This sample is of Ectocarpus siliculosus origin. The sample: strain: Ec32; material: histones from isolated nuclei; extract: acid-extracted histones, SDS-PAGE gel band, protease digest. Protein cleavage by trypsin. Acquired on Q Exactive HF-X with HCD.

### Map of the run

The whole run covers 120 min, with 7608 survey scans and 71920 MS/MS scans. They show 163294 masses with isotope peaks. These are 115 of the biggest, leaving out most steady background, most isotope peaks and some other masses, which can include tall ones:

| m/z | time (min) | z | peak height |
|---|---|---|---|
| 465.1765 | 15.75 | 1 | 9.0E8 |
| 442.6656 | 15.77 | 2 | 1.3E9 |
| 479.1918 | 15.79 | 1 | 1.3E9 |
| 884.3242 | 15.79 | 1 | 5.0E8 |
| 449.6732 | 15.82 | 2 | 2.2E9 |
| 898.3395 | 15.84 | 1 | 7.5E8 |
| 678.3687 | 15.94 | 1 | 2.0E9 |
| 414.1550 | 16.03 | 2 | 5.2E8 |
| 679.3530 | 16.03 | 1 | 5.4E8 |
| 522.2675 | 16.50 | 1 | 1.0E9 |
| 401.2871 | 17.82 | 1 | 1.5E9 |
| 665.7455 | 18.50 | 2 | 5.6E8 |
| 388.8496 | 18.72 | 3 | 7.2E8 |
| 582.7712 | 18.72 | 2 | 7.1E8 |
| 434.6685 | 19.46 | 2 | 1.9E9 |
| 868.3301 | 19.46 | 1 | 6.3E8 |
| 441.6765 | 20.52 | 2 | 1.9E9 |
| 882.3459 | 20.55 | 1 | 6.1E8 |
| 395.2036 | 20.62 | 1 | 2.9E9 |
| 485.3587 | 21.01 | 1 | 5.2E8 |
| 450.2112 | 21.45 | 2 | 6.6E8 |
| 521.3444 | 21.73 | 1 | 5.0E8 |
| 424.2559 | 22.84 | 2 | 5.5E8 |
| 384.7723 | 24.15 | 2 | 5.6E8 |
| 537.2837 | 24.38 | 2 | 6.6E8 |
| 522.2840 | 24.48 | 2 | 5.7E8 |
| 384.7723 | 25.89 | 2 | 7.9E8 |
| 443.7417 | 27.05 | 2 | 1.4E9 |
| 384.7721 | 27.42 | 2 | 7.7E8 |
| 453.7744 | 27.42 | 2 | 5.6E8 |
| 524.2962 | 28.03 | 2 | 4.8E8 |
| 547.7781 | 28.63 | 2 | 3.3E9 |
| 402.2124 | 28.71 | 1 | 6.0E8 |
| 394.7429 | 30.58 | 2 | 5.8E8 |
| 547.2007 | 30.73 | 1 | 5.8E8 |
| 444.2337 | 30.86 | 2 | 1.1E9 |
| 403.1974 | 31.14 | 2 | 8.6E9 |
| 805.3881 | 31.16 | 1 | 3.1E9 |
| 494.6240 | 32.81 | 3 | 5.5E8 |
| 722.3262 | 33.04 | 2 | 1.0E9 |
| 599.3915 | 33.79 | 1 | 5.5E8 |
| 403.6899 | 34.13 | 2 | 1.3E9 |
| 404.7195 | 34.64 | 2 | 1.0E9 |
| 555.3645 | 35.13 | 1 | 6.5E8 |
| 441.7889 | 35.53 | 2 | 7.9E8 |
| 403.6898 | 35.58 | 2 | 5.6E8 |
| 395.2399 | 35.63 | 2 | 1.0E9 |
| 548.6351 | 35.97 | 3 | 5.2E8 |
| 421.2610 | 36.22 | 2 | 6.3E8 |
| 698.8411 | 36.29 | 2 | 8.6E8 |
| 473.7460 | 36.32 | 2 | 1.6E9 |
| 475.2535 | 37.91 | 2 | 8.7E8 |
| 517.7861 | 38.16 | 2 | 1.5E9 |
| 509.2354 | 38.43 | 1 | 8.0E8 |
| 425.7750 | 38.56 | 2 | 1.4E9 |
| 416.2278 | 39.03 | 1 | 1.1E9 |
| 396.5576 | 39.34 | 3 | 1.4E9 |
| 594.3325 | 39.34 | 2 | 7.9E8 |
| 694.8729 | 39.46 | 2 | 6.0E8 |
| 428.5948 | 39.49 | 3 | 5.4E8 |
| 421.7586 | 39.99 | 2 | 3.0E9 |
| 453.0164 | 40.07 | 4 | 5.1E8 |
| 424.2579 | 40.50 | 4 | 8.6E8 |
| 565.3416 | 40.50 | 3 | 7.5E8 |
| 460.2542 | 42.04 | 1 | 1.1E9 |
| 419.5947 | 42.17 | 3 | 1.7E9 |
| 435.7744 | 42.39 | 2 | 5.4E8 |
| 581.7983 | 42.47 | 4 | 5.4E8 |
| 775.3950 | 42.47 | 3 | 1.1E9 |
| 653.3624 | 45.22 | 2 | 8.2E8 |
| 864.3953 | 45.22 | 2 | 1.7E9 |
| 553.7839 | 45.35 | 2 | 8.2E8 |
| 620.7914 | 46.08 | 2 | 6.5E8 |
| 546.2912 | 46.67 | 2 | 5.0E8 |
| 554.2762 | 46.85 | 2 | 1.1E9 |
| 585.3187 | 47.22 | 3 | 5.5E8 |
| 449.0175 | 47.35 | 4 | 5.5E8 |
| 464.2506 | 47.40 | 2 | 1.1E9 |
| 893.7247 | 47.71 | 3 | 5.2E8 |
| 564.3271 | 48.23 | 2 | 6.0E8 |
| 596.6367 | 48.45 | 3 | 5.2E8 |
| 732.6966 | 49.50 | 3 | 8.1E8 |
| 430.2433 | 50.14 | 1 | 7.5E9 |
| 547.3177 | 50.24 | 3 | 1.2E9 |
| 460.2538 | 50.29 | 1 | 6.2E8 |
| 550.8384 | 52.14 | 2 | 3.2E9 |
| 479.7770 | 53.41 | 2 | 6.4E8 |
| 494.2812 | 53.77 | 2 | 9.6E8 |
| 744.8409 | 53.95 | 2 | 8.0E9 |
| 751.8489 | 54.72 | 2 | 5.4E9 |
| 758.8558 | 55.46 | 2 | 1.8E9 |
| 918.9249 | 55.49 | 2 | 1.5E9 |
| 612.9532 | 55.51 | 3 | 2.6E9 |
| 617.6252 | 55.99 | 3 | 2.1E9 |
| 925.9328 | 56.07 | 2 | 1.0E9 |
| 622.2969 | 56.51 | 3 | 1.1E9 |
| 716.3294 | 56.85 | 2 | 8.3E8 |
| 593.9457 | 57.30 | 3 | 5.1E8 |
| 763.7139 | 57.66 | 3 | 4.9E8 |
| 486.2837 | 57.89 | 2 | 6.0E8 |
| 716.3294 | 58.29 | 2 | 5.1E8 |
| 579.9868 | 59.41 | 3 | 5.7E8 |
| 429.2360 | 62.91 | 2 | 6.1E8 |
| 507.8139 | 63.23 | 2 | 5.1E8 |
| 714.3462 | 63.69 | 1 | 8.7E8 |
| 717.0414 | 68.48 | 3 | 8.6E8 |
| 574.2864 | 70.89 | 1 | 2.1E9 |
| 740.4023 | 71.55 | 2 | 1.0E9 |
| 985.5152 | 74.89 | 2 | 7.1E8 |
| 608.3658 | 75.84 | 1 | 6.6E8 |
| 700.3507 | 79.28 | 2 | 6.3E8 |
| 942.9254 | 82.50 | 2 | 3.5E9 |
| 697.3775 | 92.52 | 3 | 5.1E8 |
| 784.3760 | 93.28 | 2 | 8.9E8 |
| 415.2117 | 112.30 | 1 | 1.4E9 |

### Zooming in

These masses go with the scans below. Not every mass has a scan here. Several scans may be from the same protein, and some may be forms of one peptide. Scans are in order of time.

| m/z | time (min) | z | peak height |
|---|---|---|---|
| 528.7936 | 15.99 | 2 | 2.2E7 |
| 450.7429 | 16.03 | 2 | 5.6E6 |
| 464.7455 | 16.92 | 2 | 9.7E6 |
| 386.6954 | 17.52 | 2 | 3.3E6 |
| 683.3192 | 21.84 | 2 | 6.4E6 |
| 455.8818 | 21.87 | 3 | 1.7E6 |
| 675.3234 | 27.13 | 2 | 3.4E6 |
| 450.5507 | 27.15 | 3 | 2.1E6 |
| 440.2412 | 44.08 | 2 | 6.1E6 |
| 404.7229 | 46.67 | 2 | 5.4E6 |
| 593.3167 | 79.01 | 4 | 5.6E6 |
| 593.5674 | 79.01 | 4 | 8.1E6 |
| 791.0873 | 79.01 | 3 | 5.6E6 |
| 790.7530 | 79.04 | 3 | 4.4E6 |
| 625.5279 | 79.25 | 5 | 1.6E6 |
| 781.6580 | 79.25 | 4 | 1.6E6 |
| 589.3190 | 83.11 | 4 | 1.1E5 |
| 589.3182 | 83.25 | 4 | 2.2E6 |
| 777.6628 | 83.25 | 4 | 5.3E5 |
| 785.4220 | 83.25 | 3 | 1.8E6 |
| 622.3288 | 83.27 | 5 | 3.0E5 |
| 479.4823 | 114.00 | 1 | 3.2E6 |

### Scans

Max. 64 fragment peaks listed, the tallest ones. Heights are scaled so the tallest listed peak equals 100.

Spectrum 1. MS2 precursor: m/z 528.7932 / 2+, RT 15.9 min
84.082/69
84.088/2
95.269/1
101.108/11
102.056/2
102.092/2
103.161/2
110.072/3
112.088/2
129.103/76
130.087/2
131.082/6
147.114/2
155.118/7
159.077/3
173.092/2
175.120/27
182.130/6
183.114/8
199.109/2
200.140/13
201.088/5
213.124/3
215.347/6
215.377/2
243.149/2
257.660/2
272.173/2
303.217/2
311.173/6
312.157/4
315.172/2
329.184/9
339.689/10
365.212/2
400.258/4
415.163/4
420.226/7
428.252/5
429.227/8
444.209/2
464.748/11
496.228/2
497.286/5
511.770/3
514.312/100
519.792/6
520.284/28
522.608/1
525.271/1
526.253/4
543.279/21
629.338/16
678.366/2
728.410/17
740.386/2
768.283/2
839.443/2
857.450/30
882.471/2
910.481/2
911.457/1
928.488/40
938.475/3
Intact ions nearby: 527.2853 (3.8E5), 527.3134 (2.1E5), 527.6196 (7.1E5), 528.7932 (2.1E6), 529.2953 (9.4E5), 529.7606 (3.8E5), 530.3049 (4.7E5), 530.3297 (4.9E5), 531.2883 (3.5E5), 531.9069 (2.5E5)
Labelled peaks: {"175.12": "y1 +R", "303.22": "y2 +K", "514.31": "y4 +PN", "257.66": "y4(2+)", "629.34": "y5 +D", "315.17": "y5(2+)", "728.41": "y6 +V", "857.45": "y7 +E", "429.23": "y7(2+)", "928.49": "y8 +A", "464.75": "y8(2+)", "200.14": "b2 +KA", "329.18": "b3 +E", "428.25": "b4 +V", "543.28": "b5 +D", "882.47": "b8 +PNK", "497.29": "y4-NH3", "839.44": "y7-H2O", "420.23": "y7-H2O(2+)", "910.48": "y8-H2O", "911.46": "y8-NH3", "182.13": "b2-H2O", "183.11": "b2-NH3", "311.17": "b3-H2O", "312.16": "b3-NH3", "525.27": "b5-H2O", "526.25": "b5-NH3", "101.11": "a1", "400.26": "a4", "519.79": "parent-H2O(2+)", "520.28": "parent-NH3(2+)", "173.09": "int AE-CO", "201.09": "int AE", "243.15": "int NK", "84.08": "K-NH3 immonium", "102.06": "E immonium", "112.09": "R-NH3 immonium"}
Hits:
- KAEVDPNKR (confidence 0.99)

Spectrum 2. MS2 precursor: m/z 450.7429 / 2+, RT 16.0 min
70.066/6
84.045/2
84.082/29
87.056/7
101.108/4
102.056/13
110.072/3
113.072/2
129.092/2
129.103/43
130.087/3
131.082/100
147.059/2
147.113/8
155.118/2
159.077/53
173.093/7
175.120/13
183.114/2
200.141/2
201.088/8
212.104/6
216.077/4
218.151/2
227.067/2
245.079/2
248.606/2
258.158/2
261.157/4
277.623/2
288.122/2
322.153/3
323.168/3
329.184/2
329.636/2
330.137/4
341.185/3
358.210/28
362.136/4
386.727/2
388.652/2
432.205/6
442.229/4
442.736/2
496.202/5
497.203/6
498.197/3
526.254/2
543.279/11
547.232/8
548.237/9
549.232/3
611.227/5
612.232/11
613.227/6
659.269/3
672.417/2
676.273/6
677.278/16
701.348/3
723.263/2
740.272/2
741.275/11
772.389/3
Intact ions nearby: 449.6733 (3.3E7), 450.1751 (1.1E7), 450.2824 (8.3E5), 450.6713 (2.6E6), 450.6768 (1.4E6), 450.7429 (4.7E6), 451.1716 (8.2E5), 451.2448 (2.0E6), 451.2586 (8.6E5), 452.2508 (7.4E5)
Against scan 1, this peptide measures about 156.10 Da lighter. The peaks in common include that scan's b2, b3 and b5. Shifted by that mass: that scan's y2 to 147.11 (y1 here), y4 to 358.21 (y3 here), y7 to 701.35 (y6 here), y8 to 772.39 (y7 here).
Labelled peaks: {"147.11": "y1 +K", "261.16": "y2 +N", "358.21": "y3 +P", "701.35": "y6 +EVD", "772.39": "y7 +A", "200.14": "b2 +KA", "329.18": "b3 +E", "543.28": "b5 +VD", "129.10": "y1-H2O", "130.09": "y1-NH3", "341.19": "y3-NH3", "183.11": "b2-NH3", "526.25": "b5-NH3", "101.11": "a1", "442.23": "parent-NH3(2+)", "70.07": "P immonium", "84.05": "E-H2O immonium", "84.08": "K-NH3 immonium", "87.06": "N immonium", "102.06": "E immonium"}
Hits:
- KAEVDPNK (confidence 0.99)

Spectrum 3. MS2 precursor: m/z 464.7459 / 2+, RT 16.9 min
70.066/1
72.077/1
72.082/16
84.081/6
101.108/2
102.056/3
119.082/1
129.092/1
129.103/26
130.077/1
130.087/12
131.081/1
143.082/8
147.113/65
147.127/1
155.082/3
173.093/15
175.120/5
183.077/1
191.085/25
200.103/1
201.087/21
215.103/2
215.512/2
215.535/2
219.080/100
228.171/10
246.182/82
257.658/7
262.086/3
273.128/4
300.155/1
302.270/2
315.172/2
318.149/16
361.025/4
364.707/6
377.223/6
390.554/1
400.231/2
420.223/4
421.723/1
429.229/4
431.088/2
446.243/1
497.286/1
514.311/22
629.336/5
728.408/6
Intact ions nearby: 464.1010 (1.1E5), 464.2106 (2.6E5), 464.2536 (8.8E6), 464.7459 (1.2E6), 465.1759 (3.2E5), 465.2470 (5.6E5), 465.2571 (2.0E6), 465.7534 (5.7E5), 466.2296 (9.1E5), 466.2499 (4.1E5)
Relative to scan 1, this peptide measures about 128.09 Da lighter. Shared peaks include scan 1's y1, y4, y4(2+), y5, y5(2+), y6 and y7(2+). Moved by the same mass: that scan's b3 to 201.09 (b2 here), b4 to 300.16 (b3 here).
Labelled peaks: {"175.12": "y1 +R", "514.31": "y4 +PNK", "257.66": "y4(2+)", "629.34": "y5 +D", "315.17": "y5(2+)", "728.41": "y6 +V", "364.71": "y6(2+)", "429.23": "y7(2+) +E", "201.09": "b2 +AE", "300.16": "b3 +V", "400.23": "y3-NH3", "497.29": "y4-NH3", "420.22": "y7-H2O(2+)", "183.08": "b2-H2O", "173.09": "a2", "70.07": "P immonium", "72.08": "V immonium", "84.08": "K-NH3 immonium", "101.11": "K immonium", "102.06": "E immonium"}
Hits:
- AEVDPNKR (confidence 0.99)

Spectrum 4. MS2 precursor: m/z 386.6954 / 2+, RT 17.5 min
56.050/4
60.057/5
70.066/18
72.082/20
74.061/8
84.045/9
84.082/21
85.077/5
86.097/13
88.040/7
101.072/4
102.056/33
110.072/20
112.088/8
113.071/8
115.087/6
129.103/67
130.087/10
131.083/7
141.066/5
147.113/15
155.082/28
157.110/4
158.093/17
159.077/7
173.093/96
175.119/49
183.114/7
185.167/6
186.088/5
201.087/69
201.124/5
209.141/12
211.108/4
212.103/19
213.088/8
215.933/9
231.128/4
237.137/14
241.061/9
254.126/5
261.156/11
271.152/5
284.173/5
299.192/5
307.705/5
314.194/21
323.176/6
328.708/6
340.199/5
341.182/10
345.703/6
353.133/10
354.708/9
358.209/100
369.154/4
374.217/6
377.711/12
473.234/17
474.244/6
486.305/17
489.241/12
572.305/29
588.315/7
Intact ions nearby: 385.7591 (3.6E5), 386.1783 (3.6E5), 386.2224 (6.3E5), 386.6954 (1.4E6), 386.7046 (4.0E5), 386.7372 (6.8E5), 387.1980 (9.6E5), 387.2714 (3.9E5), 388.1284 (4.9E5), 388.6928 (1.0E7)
Relative to scan 2, this peptide measures about 128.10 Da lighter. The peaks in common include that scan's y1, y2 and y3. Shifted by that mass: that scan's b3 to 201.09 (b2 here).
Labelled peaks: {"147.11": "y1 +K", "261.16": "y2 +N", "358.21": "y3 +P", "473.23": "y4 +D", "572.31": "y5 +V", "201.09": "b2 +AE", "129.10": "y1-H2O", "130.09": "y1-NH3", "340.20": "y3-H2O", "341.18": "y3-NH3", "173.09": "a2", "212.10": "int PN", "213.09": "int DP", "70.07": "P immonium", "72.08": "V immonium", "84.05": "E-H2O immonium", "84.08": "K-NH3 immonium", "88.04": "D immonium", "102.06": "E immonium"}
Hits:
- AEVDPNK (confidence 0.99)

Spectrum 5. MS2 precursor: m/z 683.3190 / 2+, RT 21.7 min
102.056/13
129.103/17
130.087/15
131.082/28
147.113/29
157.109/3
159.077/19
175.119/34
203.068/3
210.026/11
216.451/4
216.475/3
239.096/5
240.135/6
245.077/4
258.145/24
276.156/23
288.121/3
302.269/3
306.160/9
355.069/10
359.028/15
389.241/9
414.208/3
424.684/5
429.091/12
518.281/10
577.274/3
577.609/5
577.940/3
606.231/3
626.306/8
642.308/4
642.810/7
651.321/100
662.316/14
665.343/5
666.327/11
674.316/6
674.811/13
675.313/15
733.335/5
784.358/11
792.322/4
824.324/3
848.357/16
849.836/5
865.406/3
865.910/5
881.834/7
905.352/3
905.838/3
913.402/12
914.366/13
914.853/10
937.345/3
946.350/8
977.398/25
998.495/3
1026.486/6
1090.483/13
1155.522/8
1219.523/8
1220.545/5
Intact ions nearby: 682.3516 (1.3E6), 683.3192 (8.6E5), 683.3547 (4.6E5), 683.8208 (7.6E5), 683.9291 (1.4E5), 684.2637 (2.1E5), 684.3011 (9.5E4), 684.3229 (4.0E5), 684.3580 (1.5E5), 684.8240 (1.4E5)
Labelled peaks: {"147.11": "y1 +K", "276.16": "y2 +E", "389.24": "y3 +I", "518.28": "y4 +E", "414.21": "b4", "733.34": "b7 +M[+15.9949]TA", "848.36": "b8 +D", "424.68": "b8(2+)", "977.40": "b9 +E", "1090.48": "b10 +I", "1219.52": "b11 +E", "129.10": "y1-H2O", "130.09": "y1-NH3", "258.15": "y2-H2O", "784.36": "b8-CH4SO", "913.40": "b9-CH4SO", "1026.49": "b10-CH4SO", "1155.52": "b11-CH4SO", "651.32": "parent-CH4SO(2+)", "674.32": "parent-H2O(2+)", "674.81": "parent-NH3(2+)", "288.12": "int TAD", "102.06": "E immonium", "675.31": "parent-NH3(2+)+i"}
Hits:
- RAGEM[+15.9949]TADEIEK (confidence 0.99)

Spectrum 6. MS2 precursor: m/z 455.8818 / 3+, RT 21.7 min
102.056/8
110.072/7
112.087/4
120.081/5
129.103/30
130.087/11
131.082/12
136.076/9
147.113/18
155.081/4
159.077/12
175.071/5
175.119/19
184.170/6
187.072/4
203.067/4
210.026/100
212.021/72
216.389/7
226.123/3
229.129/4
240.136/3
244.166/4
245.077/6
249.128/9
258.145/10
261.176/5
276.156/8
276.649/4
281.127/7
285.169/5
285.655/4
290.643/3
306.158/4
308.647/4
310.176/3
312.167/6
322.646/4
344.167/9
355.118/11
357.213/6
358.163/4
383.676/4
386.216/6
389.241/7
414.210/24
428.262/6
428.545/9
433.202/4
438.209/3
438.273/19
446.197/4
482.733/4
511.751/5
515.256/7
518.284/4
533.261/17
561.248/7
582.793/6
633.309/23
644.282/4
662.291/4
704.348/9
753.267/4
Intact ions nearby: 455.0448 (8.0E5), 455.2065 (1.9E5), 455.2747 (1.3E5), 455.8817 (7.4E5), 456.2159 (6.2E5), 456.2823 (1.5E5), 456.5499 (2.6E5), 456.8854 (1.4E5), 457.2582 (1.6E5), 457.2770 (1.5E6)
The same neutral mass as scan 5, at another charge and at about the same time. Shared peaks include that scan's b4, y1, y2, y3 and y4.
Labelled peaks: {"147.11": "y1 +K", "276.16": "y2 +E", "389.24": "y3 +I", "518.28": "y4 +E", "633.31": "y5 +D", "704.35": "y6 +A", "285.17": "b3 +RAG", "414.21": "b4 +E", "561.25": "b5 +M[+15.9949]", "281.13": "b5(2+)", "662.29": "b6 +T", "129.10": "y1-H2O", "130.09": "y1-NH3", "258.15": "y2-H2O", "308.65": "y5-NH3(2+)", "344.17": "y6-NH3(2+)", "644.28": "b6-H2O", "322.65": "b6-H2O(2+)", "358.16": "b7-H2O(2+)", "386.22": "a4", "102.06": "E immonium", "112.09": "R-NH3 immonium"}
Hits:
- RAGEM[+15.9949]TADEIEK (confidence 0.99)

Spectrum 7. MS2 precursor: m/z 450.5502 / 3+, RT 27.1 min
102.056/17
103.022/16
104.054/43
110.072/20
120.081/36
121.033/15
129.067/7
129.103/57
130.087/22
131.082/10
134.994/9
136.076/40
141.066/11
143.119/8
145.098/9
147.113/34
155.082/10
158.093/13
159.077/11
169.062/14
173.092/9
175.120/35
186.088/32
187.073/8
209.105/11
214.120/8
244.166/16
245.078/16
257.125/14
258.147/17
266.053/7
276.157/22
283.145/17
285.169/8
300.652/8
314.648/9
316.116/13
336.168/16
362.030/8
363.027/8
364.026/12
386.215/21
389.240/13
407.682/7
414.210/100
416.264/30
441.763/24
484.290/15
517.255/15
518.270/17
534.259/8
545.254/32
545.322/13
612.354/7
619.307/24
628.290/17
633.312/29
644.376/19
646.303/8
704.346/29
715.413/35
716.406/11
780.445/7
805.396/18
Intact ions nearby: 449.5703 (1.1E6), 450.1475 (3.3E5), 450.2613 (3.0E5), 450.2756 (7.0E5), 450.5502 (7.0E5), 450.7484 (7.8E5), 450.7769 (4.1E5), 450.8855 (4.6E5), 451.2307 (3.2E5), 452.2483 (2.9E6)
Against scan 5, the neutral mass is about 15.99 Da lighter. Recurring here: that scan's b4, y1, y2 and y3.
Labelled peaks: {"147.11": "y1 +K", "276.16": "y2 +E", "389.24": "y3 +I", "633.31": "y5 +DE", "704.35": "y6 +A", "805.40": "y7 +T", "285.17": "b3 +RAG", "414.21": "b4 +E", "545.25": "b5 +M", "646.30": "b6 +T", "129.10": "y1-H2O", "130.09": "y1-NH3", "258.15": "y2-H2O", "628.29": "b6-H2O", "314.65": "b6-H2O(2+)", "407.68": "b8-H2O(2+)", "386.22": "a4", "517.26": "a5", "316.12": "int ADE", "102.06": "E immonium", "104.05": "M immonium"}
Hits:
- RAGEMTADEIEK (confidence 0.99)

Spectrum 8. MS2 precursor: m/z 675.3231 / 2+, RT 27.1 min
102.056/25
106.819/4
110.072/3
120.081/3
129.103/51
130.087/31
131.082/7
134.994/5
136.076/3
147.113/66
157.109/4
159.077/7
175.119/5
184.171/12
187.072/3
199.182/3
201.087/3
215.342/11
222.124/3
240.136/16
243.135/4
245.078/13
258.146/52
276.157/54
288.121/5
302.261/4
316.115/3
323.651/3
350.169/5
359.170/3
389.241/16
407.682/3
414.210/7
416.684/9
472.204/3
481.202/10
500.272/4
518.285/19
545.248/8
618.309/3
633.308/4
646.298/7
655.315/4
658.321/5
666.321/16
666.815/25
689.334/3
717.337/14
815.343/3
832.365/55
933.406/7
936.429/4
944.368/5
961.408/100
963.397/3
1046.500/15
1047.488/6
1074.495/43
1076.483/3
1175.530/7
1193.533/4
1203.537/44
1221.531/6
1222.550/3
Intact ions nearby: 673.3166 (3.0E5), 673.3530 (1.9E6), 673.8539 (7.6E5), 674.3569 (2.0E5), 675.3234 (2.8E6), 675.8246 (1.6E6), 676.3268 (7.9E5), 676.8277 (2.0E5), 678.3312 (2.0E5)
Same neutral mass as scan 7, at another charge and at about the same time. The peaks in common include scan 7's b4, b5, b6, y1, y2, y3 and y5.
Labelled peaks: {"147.11": "y1 +K", "276.16": "y2 +E", "389.24": "y3 +I", "518.29": "y4 +E", "633.31": "y5 +D", "936.43": "y8 +MTA", "1193.53": "y11 +AGE", "414.21": "b4", "545.25": "b5 +M", "646.30": "b6 +T", "323.65": "b6(2+)", "717.34": "b7 +A", "359.17": "b7(2+)", "832.37": "b8 +D", "416.68": "b8(2+)", "961.41": "b9 +E", "481.20": "b9(2+)", "1074.50": "b10 +I", "1203.54": "b11 +E", "129.10": "y1-H2O", "130.09": "y1-NH3", "258.15": "y2-H2O", "500.27": "y4-H2O", "1175.53": "y11-H2O", "350.17": "b7-H2O(2+)", "815.34": "b8-NH3", "407.68": "b8-H2O(2+)", "944.37": "b9-NH3", "472.20": "b9-H2O(2+)", "933.41": "a9", "1046.50": "a10", "666.32": "parent-H2O(2+)", "666.82": "parent-NH3(2+)", "159.08": "int GE-CO", "187.07": "int GE", "243.14": "int EI", "245.08": "int DE", "288.12": "int TAD", "316.12": "int ADE", "102.06": "E immonium"}
Hits:
- RAGEMTADEIEK (confidence 0.99)

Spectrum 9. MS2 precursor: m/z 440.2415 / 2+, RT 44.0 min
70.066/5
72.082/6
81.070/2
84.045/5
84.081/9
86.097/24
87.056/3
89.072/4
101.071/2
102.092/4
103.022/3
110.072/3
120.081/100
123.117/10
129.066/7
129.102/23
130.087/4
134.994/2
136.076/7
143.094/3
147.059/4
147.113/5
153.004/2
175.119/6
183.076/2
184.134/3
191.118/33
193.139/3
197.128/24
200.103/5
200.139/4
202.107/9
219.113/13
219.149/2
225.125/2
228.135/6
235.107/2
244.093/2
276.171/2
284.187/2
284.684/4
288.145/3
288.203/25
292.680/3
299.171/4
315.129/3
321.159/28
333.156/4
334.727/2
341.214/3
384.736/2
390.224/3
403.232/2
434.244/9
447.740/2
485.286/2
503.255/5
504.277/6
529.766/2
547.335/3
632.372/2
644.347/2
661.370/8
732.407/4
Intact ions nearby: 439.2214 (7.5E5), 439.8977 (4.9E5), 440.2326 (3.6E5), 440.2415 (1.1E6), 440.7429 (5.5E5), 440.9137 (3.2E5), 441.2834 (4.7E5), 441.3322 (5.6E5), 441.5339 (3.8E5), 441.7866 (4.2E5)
Labelled peaks: {"147.11": "y1 +K", "321.16": "y2 +C[+71.0371]", "434.24": "y3 +I", "661.37": "y5 +NL", "732.41": "y6 +A", "219.11": "b2 +FA", "333.16": "b3 +N", "129.10": "y1-H2O", "130.09": "y1-NH3", "644.35": "y5-NH3", "191.12": "a2", "200.14": "int NL-CO", "228.14": "int NL", "299.17": "int ANL", "84.08": "K-NH3 immonium", "86.10": "L/I immonium", "87.06": "N immonium", "120.08": "F immonium"}
Hits:
- FANLIC[+71.0371]K (confidence 0.90)

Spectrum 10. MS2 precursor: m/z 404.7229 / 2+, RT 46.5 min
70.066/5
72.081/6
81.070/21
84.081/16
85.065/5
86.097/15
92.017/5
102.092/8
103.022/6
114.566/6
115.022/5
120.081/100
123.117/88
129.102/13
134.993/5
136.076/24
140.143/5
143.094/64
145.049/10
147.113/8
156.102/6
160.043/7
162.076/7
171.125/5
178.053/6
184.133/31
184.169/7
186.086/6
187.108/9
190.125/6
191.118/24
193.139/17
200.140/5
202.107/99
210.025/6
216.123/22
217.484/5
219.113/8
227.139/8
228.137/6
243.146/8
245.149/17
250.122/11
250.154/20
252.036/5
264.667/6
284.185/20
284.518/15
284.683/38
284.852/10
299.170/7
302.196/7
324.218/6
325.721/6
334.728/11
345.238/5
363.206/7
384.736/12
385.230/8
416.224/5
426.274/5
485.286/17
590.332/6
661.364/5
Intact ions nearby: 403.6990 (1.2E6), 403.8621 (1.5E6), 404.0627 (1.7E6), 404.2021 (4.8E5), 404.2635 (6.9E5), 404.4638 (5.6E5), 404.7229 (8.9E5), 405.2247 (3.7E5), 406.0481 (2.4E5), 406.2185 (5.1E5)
Relative to scan 9, this peptide measures about 71.04 Da lighter. Recurring here: that scan's b2 and y1. Moved by the same mass: scan 9's y2 to 250.12, y3 to 363.21, y5 to 590.33, y6 to 661.36.
Labelled peaks: {"147.11": "y1 +K", "250.12": "y2 +C", "363.21": "y3 +I", "590.33": "y5 +NL", "661.36": "y6 +A", "219.11": "b2 +FA", "129.10": "y1-H2O", "191.12": "a2", "84.08": "K-NH3 immonium", "86.10": "L/I immonium", "120.08": "F immonium"}
Hits:
- FANLICK (confidence 0.65)
- something else (confidence 0.35)

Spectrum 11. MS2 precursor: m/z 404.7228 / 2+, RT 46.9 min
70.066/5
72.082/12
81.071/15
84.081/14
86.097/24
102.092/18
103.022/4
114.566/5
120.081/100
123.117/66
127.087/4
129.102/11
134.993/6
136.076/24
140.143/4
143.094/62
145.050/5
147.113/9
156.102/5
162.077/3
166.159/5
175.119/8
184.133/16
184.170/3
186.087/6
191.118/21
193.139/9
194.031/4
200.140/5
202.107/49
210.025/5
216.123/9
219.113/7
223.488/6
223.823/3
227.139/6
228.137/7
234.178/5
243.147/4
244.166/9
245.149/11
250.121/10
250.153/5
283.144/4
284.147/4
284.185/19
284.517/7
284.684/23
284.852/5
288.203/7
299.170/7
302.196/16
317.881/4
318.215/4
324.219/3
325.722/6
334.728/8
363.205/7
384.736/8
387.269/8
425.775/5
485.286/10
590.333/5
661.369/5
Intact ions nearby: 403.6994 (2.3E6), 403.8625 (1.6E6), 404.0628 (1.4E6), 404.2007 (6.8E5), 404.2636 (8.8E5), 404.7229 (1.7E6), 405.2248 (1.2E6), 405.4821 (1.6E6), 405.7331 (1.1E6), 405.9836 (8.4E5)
Compared with scan 9, the neutral mass is about 71.04 Da lighter. The peaks in common include that scan's b2 and y1. Shifted by that mass: scan 9's y2 to 250.12, y3 to 363.21, y5 to 590.33, y6 to 661.37.
Labelled peaks: {"147.11": "y1 +K", "250.12": "y2 +C", "363.21": "y3 +I", "590.33": "y5 +NL", "661.37": "y6 +A", "219.11": "b2 +FA", "129.10": "y1-H2O", "191.12": "a2", "299.17": "int ANL", "84.08": "K-NH3 immonium", "86.10": "L/I immonium", "120.08": "F immonium"}
Hits:
- FANLICK (confidence 0.65)
- something else (confidence 0.35)

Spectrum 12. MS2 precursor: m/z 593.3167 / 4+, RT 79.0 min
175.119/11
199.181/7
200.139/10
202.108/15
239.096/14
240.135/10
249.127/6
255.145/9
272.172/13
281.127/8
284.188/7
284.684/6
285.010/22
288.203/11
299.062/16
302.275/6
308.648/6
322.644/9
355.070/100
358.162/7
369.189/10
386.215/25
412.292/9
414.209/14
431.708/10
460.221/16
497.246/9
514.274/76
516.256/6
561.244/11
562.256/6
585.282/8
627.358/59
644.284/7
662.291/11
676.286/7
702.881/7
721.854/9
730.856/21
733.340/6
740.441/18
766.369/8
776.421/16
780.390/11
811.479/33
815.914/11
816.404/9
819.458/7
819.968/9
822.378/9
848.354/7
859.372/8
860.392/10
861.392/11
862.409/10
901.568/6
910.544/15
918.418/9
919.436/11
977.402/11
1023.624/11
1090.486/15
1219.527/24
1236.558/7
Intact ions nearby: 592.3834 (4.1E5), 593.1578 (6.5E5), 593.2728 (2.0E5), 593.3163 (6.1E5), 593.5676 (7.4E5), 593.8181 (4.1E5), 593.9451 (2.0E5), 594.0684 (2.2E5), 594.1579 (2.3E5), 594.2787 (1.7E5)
Compared with scan 6, the neutral mass is about 1004.61 Da heavier. Recurring here: that scan's b4, b5, b5(2+) and b6.
Labelled peaks: {"175.12": "y1 +R", "272.17": "y2 +P", "386.22": "y3 +N", "514.27": "y4 +Q", "627.36": "y5 +I", "740.44": "y6 +I", "811.48": "y7 +A", "910.54": "y8 +V", "1023.62": "y9 +L", "819.46": "y14(2+)", "414.21": "b4", "561.24": "b5 +M[+15.9949]", "281.13": "b5(2+)", "662.29": "b6 +T", "848.35": "b8 +AD", "977.40": "b9 +E", "1090.49": "b10 +I", "1219.53": "b11 +E", "730.86": "b13(2+) +KL", "780.39": "b14(2+) +V", "815.91": "b15(2+) +A", "255.15": "y2-NH3", "369.19": "y3-NH3", "497.25": "y4-NH3", "249.13": "y4-NH3(2+)", "644.28": "b6-H2O", "322.64": "b6-H2O(2+)", "358.16": "b7-H2O(2+)", "721.85": "b13-H2O(2+)", "412.29": "int KLVA"}
Hits:
- RAGEM[+15.9949]TADEIEKLVAIIQNPR (confidence 0.99)

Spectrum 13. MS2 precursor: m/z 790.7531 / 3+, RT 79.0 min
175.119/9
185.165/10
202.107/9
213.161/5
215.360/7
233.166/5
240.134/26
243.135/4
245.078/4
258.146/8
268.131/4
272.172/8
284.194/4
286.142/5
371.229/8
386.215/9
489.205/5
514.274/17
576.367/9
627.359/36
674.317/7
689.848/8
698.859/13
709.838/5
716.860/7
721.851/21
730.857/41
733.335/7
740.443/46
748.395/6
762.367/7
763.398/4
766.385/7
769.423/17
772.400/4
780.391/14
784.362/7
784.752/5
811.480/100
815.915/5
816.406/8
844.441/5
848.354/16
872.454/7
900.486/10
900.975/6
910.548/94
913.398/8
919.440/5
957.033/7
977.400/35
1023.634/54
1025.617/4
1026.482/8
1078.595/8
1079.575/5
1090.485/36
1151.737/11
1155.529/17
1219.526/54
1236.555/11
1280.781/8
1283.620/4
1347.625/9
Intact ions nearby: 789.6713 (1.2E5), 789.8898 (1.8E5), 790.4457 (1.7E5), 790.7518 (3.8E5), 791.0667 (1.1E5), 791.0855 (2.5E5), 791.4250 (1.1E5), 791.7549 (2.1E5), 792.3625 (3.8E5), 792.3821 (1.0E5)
Same neutral mass as scan 12, at another charge and at about the same time. Shared peaks include scan 12's y2, y3, y4, y5, y6, y7, y8 and y9.
Labelled peaks: {"175.12": "y1 +R", "272.17": "y2 +P", "386.22": "y3 +N", "514.27": "y4 +Q", "627.36": "y5 +I", "740.44": "y6 +I", "811.48": "y7 +A", "910.55": "y8 +V", "1023.63": "y9 +L", "1151.74": "y10 +K", "576.37": "y10(2+)", "1280.78": "y11 +E", "733.34": "b7", "848.35": "b8 +D", "977.40": "b9 +E", "489.21": "b9(2+)", "1090.49": "b10 +I", "1219.53": "b11 +E", "1347.63": "b12 +K", "674.32": "b12(2+)", "730.86": "b13(2+) +L", "780.39": "b14(2+) +V", "815.92": "b15(2+) +A", "872.45": "b16(2+) +I", "784.36": "b8-CH4SO", "913.40": "b9-CH4SO", "1026.48": "b10-CH4SO", "1155.53": "b11-CH4SO", "1283.62": "b12-CH4SO", "721.85": "b13-H2O(2+)", "769.42": "parent-CH4SO(3+)", "784.75": "parent-H2O(3+)", "185.17": "int LV-CO", "213.16": "int LV", "240.13": "int EK-H2O", "243.14": "int EI", "245.08": "int DE", "258.15": "int EK", "371.23": "int IEK"}
Hits:
- RAGEM[+15.9949]TADEIEKLVAIIQNPR (confidence 0.99)

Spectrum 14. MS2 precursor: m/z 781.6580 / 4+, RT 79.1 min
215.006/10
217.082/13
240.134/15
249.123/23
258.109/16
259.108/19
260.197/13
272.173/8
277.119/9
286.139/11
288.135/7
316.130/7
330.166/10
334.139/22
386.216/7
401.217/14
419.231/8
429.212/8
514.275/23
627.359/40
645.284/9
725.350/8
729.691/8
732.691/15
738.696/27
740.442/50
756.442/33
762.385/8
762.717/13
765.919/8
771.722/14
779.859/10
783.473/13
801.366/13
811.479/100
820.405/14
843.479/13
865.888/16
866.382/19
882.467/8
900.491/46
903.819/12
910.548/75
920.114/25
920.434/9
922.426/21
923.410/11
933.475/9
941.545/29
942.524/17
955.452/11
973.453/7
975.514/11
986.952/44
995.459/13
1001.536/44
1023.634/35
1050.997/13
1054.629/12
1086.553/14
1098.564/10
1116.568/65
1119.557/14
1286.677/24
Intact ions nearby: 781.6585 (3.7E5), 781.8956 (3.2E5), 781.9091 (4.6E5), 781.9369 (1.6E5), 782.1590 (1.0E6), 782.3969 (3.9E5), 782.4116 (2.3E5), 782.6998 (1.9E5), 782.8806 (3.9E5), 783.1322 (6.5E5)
Relative to scan 12, the neutral mass is about 753.37 Da heavier. Recurring here: scan 12's y2, y3, y4, y5, y6, y7, y8 and y9.
Labelled peaks: {"272.17": "y2 +PR", "386.22": "y3 +N", "514.28": "y4 +Q", "627.36": "y5 +I", "740.44": "y6 +I", "811.48": "y7 +A", "910.55": "y8 +V", "1023.63": "y9 +L", "903.82": "y24(3+)", "801.37": "b15(2+)", "865.89": "b16(2+) +E", "922.43": "b17(2+) +I", "986.95": "b18(2+) +E", "1051.00": "b19(2+) +K", "738.70": "b20(3+) +L", "771.72": "b21(3+) +V", "1098.56": "y20-H2O(2+)", "258.11": "int AGE", "866.38": "b16(2+)+i"}
Hits:
- AEVDPNKRAGEM[+15.9949]TADEIEKLVAIIQNPR (confidence 0.90)

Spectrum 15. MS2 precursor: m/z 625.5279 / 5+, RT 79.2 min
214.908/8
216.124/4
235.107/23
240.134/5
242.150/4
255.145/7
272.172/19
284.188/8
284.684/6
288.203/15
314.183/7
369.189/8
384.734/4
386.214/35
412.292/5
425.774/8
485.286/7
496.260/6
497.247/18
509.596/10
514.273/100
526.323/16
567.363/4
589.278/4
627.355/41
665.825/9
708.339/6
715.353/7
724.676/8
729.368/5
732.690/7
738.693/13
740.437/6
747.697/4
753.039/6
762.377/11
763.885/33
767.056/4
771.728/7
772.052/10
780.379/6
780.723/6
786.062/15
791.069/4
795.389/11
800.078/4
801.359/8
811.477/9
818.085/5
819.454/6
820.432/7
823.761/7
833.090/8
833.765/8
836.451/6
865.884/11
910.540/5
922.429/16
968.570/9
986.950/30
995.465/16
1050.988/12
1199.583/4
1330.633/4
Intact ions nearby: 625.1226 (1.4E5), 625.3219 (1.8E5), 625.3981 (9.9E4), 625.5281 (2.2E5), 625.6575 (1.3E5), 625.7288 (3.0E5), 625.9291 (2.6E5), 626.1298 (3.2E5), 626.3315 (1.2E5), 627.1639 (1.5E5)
Same neutral mass as scan 14, in a different charge state and at about the same time. The peaks in common include scan 14's b21(3+), y2, y3, y4, y5, y6, y7 and y8.
Labelled peaks: {"272.17": "y2 +PR", "386.21": "y3 +N", "514.27": "y4 +Q", "627.36": "y5 +I", "314.18": "y5(2+)", "740.44": "y6 +I", "811.48": "y7 +A", "910.54": "y8 +V", "819.45": "y14(2+)", "708.34": "b13(2+)", "801.36": "b15(2+) +AD", "865.88": "b16(2+) +E", "922.43": "b17(2+) +I", "986.95": "b18(2+) +E", "1050.99": "b19(2+) +K", "738.69": "b20(3+) +L", "771.73": "b21(3+) +V", "795.39": "b22(3+) +A", "833.09": "b23(3+) +I", "255.15": "y2-NH3", "369.19": "y3-NH3", "496.26": "y4-H2O", "497.25": "y4-NH3", "242.15": "int IQ", "412.29": "int KLVA"}
Hits:
- AEVDPNKRAGEM[+15.9949]TADEIEKLVAIIQNPR (confidence 0.99)

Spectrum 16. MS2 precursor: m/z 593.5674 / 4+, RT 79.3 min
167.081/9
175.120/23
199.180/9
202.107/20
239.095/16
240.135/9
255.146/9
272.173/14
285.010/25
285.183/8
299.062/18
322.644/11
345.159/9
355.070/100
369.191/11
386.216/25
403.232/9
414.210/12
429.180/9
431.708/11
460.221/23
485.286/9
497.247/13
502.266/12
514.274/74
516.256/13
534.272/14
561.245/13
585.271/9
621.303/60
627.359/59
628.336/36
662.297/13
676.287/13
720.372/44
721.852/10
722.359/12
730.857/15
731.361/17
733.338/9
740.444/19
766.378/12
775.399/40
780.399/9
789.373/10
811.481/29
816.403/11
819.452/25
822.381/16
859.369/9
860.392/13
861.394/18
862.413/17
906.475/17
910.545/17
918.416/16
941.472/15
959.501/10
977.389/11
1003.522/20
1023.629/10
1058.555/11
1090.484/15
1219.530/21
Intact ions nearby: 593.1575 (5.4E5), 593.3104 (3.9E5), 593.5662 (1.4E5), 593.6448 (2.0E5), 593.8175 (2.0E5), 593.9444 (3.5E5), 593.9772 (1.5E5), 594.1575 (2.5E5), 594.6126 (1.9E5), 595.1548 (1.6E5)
Labelled peaks: {"175.12": "y1 +R", "272.17": "y2 +P", "386.22": "y3 +N", "514.27": "y4 +Q", "627.36": "y5 +I", "740.44": "y6 +I", "811.48": "y7 +A", "910.55": "y8 +V", "1023.63": "y9 +L", "414.21": "b4", "561.25": "b5 +M[+15.9949]", "662.30": "b6 +T", "733.34": "b7 +A", "1090.48": "b10 +DEI", "1219.53": "b11 +E", "730.86": "b13(2+) +KL", "780.40": "b14(2+) +V", "255.15": "y2-NH3", "369.19": "y3-NH3", "497.25": "y4-NH3", "322.64": "b6-H2O(2+)", "721.85": "b13-H2O(2+)", "722.36": "b13-H2O(2+)+i", "731.36": "b13(2+)+i"}
Hits:
- RAGEM[+15.9949]TADEIEKLVAIIQNPR as its M+1 isotope (confidence 0.99)

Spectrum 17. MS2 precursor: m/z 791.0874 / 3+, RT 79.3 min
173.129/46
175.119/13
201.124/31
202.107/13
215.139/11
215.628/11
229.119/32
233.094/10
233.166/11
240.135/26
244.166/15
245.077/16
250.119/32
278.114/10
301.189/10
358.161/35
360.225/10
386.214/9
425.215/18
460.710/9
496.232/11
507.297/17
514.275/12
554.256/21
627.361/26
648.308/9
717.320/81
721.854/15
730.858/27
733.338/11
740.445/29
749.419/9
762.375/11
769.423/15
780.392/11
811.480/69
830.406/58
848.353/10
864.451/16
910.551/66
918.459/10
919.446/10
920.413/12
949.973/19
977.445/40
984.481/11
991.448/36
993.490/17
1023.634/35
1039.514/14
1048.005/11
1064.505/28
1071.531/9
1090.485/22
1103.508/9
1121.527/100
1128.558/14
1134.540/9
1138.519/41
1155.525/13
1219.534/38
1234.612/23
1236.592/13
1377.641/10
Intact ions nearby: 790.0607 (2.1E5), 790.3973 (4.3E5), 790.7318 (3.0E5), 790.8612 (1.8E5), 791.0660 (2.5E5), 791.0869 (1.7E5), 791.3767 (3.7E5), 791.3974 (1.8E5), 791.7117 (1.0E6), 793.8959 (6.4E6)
Labelled peaks: {"175.12": "y1 +R", "386.21": "y3 +NP", "514.28": "y4 +Q", "627.36": "y5 +I", "740.45": "y6 +I", "811.48": "y7 +A", "910.55": "y8 +V", "1023.63": "y9 +L", "733.34": "b7", "848.35": "b8 +D", "1090.49": "b10 +EI", "1219.53": "b11 +E", "730.86": "b13(2+) +KL", "780.39": "b14(2+) +V", "358.16": "b7-H2O(2+)", "1155.53": "b11-CH4SO", "721.85": "b13-H2O(2+)", "769.42": "parent-CH4SO(3+)"}
Hits:
- RAGEM[+15.9949]TADEIEKLVAIIQNPR as its M+1 isotope (confidence 0.99)

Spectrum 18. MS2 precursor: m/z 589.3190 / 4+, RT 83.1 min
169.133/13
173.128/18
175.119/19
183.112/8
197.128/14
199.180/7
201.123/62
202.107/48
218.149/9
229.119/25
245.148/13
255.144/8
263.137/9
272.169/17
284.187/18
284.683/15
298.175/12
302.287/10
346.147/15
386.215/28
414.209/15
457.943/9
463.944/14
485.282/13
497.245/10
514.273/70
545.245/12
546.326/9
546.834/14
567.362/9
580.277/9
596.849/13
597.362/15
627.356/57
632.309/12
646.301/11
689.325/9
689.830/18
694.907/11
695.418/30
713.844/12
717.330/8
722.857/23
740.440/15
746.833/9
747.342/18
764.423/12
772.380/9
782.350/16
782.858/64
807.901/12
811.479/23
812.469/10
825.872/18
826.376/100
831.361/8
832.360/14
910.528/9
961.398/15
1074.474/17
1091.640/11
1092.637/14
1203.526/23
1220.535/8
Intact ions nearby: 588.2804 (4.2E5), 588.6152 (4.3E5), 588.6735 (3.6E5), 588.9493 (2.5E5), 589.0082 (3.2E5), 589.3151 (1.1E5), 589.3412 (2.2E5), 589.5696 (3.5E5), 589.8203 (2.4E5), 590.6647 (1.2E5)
Compared with scan 13, the neutral mass is about 15.99 Da lighter. Shared peaks include scan 13's y1, y2, y3, y4, y5, y6 and y7. Shifted by that mass: scan 13's b7 to 717.33, b8 to 832.36, b9 to 961.40, b10 to 1074.47, b11 to 1203.53.
Labelled peaks: {"175.12": "y1 +R", "272.17": "y2 +P", "386.22": "y3 +N", "514.27": "y4 +Q", "627.36": "y5 +I", "740.44": "y6 +I", "811.48": "y7 +A", "414.21": "b4", "545.25": "b5 +M", "646.30": "b6 +T", "717.33": "b7 +A", "832.36": "b8 +D", "961.40": "b9 +E", "1074.47": "b10 +I", "1203.53": "b11 +E", "722.86": "b13(2+) +KL", "772.38": "b14(2+) +V", "807.90": "b15(2+) +A", "255.14": "y2-NH3", "497.25": "y4-NH3", "713.84": "b13-H2O(2+)"}
Hits:
- RAGEMTADEIEKLVAIIQNPR (confidence 0.99)

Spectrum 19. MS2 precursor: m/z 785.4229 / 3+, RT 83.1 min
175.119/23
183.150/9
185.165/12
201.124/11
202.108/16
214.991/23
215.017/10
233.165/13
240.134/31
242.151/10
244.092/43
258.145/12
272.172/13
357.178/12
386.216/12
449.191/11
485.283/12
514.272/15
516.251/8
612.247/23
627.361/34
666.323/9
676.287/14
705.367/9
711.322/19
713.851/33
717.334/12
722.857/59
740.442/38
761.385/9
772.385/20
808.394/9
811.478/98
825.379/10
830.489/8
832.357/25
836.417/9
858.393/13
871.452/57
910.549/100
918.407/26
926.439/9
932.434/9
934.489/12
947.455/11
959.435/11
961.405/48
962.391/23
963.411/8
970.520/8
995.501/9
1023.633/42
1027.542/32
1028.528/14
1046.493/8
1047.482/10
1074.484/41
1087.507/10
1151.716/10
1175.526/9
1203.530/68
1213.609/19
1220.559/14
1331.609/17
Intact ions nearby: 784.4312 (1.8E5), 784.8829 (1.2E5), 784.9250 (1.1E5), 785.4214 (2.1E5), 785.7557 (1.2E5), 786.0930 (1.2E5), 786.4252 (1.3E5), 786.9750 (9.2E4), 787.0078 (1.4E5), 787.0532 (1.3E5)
Same neutral mass as scan 18, at another charge and at about the same time. Shared peaks include that scan's b14(2+), y1, y2, y3, y4, y5, y6 and y7.
Labelled peaks: {"175.12": "y1 +R", "272.17": "y2 +P", "386.22": "y3 +N", "514.27": "y4 +Q", "627.36": "y5 +I", "740.44": "y6 +I", "811.48": "y7 +A", "910.55": "y8 +V", "1023.63": "y9 +L", "1151.72": "y10 +K", "717.33": "b7", "832.36": "b8 +D", "961.41": "b9 +E", "1074.48": "b10 +I", "1203.53": "b11 +E", "1331.61": "b12 +K", "666.32": "b12(2+)", "722.86": "b13(2+) +L", "772.39": "b14(2+) +V", "713.85": "b13-H2O(2+)", "1046.49": "a10", "240.13": "int EK-H2O", "242.15": "int IQ", "258.15": "int EK"}
Hits:
- RAGEMTADEIEKLVAIIQNPR (confidence 0.99)

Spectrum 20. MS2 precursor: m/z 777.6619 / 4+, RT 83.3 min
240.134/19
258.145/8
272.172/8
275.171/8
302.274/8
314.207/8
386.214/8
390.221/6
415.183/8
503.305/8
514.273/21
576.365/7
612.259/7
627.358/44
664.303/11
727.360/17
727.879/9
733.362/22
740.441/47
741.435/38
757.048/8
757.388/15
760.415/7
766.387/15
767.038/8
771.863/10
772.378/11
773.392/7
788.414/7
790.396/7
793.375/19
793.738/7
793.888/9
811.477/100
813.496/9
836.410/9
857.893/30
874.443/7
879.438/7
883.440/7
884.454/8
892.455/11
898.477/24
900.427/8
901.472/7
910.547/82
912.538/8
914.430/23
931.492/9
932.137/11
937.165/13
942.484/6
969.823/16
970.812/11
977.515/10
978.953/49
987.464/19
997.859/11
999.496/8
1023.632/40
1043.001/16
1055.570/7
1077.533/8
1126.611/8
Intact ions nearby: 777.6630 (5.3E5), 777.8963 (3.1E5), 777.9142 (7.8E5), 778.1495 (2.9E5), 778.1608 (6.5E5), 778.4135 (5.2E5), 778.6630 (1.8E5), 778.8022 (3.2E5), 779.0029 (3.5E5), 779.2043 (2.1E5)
Compared with scan 14, the neutral mass is about 15.98 Da lighter. Shared peaks include scan 14's y2, y3, y4, y5, y6, y7, y8 and y9. Shifted by that mass, divided by the ion's charge: scan 14's b15(2+) to 793.38, b16(2+) to 857.89, b17(2+) to 914.43, b18(2+) to 978.95, b19(2+) to 1043.00.
Labelled peaks: {"272.17": "y2 +PR", "386.21": "y3 +N", "514.27": "y4 +Q", "627.36": "y5 +I", "740.44": "y6 +I", "811.48": "y7 +A", "910.55": "y8 +V", "1023.63": "y9 +L", "576.37": "y10(2+) +K", "898.48": "y24(3+)", "415.18": "b4", "793.38": "b15(2+)", "857.89": "b16(2+) +E", "914.43": "b17(2+) +I", "978.95": "b18(2+) +E", "1043.00": "b19(2+) +K", "733.36": "b20(3+) +L", "766.39": "b21(3+) +V", "240.13": "int EK-H2O", "258.15": "int EK"}
Hits:
- AEVDPNKRAGEMTADEIEKLVAIIQNPR (confidence 0.90)

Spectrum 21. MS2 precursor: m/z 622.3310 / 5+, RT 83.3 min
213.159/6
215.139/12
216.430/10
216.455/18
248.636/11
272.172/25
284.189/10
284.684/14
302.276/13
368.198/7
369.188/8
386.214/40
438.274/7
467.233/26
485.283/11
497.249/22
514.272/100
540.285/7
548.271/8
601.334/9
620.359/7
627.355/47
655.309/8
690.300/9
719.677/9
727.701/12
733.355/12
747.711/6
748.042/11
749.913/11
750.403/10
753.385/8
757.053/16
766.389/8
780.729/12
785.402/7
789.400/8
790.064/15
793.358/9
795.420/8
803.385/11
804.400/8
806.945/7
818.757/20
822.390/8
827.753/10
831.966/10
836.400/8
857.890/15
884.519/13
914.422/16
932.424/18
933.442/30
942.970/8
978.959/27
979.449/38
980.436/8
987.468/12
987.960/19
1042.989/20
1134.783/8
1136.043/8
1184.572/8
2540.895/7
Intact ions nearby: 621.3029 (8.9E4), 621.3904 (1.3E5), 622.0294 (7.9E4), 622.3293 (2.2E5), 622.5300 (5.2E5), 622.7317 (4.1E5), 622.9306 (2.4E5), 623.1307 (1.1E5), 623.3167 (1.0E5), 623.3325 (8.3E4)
The same neutral mass as scan 20, at another charge and at about the same time. Shared peaks include scan 20's b18(2+), b19(2+), b20(3+), b21(3+), y2, y3, y4 and y5.
Labelled peaks: {"272.17": "y2 +PR", "386.21": "y3 +N", "514.27": "y4 +Q", "627.36": "y5 +I", "467.23": "b13(3+)", "793.36": "b15(2+) +AD", "857.89": "b16(2+) +E", "914.42": "b17(2+) +I", "978.96": "b18(2+) +E", "1042.99": "b19(2+) +K", "733.36": "b20(3+) +L", "766.39": "b21(3+) +V", "1184.57": "b22(2+) +A", "790.06": "b22(3+)", "827.75": "b23(3+) +I", "369.19": "y3-NH3", "497.25": "y4-NH3", "213.16": "int LV"}
Hits:
- AEVDPNKRAGEMTADEIEKLVAIIQNPR (confidence 0.90)

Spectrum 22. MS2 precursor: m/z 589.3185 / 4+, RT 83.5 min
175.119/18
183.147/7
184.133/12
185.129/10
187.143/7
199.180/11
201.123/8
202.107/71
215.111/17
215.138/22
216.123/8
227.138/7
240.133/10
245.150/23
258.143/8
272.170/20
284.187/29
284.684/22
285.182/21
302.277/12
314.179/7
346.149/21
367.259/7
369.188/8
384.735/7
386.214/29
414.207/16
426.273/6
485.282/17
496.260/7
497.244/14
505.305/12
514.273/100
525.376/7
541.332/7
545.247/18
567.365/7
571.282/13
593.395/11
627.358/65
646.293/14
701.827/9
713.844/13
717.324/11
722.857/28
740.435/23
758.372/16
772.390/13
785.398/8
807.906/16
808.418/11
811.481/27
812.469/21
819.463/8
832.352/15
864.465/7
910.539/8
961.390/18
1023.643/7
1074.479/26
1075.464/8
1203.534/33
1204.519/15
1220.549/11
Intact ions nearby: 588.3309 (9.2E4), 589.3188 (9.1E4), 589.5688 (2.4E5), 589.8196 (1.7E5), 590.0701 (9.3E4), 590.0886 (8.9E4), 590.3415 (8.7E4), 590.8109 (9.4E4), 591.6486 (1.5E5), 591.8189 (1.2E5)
The same neutral mass as scan 19, at another charge and at about the same time. Shared peaks include scan 19's y2, y3, y4, y5, y6, y7, y8 and y9.
Labelled peaks: {"175.12": "y1 +R", "272.17": "y2 +P", "386.21": "y3 +N", "514.27": "y4 +Q", "627.36": "y5 +I", "314.18": "y5(2+)", "740.44": "y6 +I", "811.48": "y7 +A", "910.54": "y8 +V", "1023.64": "y9 +L", "819.46": "y14(2+)", "414.21": "b4", "545.25": "b5 +M", "646.29": "b6 +T", "717.32": "b7 +A", "832.35": "b8 +D", "961.39": "b9 +E", "1074.48": "b10 +I", "1203.53": "b11 +E", "722.86": "b13(2+) +KL", "772.39": "b14(2+) +V", "807.91": "b15(2+) +A", "864.47": "b16(2+) +I", "369.19": "y3-NH3", "496.26": "y4-H2O", "497.24": "y4-NH3", "713.84": "b13-H2O(2+)", "185.13": "int AI", "240.13": "int EK-H2O", "258.14": "int EK"}
Hits:
- RAGEMTADEIEKLVAIIQNPR (confidence 0.99)

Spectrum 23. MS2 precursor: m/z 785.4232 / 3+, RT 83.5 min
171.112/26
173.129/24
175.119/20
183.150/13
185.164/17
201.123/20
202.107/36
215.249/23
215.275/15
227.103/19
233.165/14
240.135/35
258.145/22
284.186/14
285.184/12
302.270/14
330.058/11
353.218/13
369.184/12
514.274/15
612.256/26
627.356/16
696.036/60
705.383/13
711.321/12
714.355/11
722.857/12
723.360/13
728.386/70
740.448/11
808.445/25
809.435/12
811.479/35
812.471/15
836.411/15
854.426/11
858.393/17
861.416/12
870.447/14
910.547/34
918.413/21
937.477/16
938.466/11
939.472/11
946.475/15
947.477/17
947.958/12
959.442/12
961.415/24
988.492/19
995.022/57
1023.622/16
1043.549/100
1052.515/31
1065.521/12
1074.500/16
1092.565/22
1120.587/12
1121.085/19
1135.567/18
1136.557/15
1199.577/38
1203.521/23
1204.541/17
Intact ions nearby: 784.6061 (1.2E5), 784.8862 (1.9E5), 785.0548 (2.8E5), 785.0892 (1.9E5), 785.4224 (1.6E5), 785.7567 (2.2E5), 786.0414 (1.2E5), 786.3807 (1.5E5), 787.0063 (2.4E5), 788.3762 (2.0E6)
Same neutral mass as scan 18, in a different charge state and at about the same time. Recurring here: that scan's b9, b11, b13(2+), y1, y4, y5, y6 and y7.
Labelled peaks: {"175.12": "y1 +R", "514.27": "y4 +QNP", "627.36": "y5 +I", "740.45": "y6 +I", "811.48": "y7 +A", "910.55": "y8 +V", "1023.62": "y9 +L", "961.42": "b9", "1074.50": "b10 +I", "1203.52": "b11 +E", "722.86": "b13(2+) +KL", "369.18": "y3-NH3", "714.36": "b13-NH3(2+)", "723.36": "b13(2+)+i"}
Hits:
- RAGEMTADEIEKLVAIIQNPR (confidence 0.99)

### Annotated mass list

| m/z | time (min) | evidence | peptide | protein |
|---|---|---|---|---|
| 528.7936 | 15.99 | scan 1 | KAEVDPNKR | 40S ribosomal protein S18 (D8LGL2) |
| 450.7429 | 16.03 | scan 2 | KAEVDPNK | 40S ribosomal protein S18 (D8LGL2) |
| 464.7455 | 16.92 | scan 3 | AEVDPNKR | 40S ribosomal protein S18 (D8LGL2) |
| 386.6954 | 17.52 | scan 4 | AEVDPNK | 40S ribosomal protein S18 (D8LGL2) |
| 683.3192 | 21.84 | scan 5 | RAGEM[+15.9949]TADEIEK | 40S ribosomal protein S18 (D8LGL2) |
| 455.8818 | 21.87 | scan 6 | RAGEM[+15.9949]TADEIEK | 40S ribosomal protein S18 (D8LGL2) |
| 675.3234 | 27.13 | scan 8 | RAGEMTADEIEK | 40S ribosomal protein S18 (D8LGL2) |
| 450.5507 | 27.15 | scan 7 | RAGEMTADEIEK | 40S ribosomal protein S18 (D8LGL2) |
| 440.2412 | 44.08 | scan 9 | FANLIC[+71.0371]K | 40S ribosomal protein S18 (D8LGL2) |
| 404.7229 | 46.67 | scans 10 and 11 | FANLICK (uncertain) | 40S ribosomal protein S18 (D8LGL2), if the peptide is right |
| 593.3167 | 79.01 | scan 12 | RAGEM[+15.9949]TADEIEKLVAIIQNPR | 40S ribosomal protein S18 (D8LGL2) |
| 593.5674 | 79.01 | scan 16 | RAGEM[+15.9949]TADEIEKLVAIIQNPR as its M+1 isotope | 40S ribosomal protein S18 (D8LGL2) |
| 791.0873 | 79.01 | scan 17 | RAGEM[+15.9949]TADEIEKLVAIIQNPR as its M+1 isotope | 40S ribosomal protein S18 (D8LGL2) |
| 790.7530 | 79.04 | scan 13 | RAGEM[+15.9949]TADEIEKLVAIIQNPR | 40S ribosomal protein S18 (D8LGL2) |
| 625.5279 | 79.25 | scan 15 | AEVDPNKRAGEM[+15.9949]TADEIEKLVAIIQNPR | 40S ribosomal protein S18 (D8LGL2) |
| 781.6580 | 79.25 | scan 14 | AEVDPNKRAGEM[+15.9949]TADEIEKLVAIIQNPR | 40S ribosomal protein S18 (D8LGL2) |
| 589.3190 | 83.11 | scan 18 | RAGEMTADEIEKLVAIIQNPR | 40S ribosomal protein S18 (D8LGL2) |
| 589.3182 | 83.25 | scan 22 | RAGEMTADEIEKLVAIIQNPR | 40S ribosomal protein S18 (D8LGL2) |
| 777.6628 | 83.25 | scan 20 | AEVDPNKRAGEMTADEIEKLVAIIQNPR | 40S ribosomal protein S18 (D8LGL2) |
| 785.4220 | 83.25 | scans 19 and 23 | RAGEMTADEIEKLVAIIQNPR | 40S ribosomal protein S18 (D8LGL2) |
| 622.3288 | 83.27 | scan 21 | AEVDPNKRAGEMTADEIEKLVAIIQNPR | 40S ribosomal protein S18 (D8LGL2) |
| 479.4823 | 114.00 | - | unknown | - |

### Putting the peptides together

- Scans 1, 2, 3, 4, 5, 6, 7, 8, 9, 12, 13, 14, 15, 16, 17, 18, 19, 20, 21, 22 and 23: 8 peptides of 40S ribosomal protein S18 (Esi_0174_0006, D8LGL2). These scans cover residues 80-115 of its 192 residues. Scans 10 and 11 may belong here too.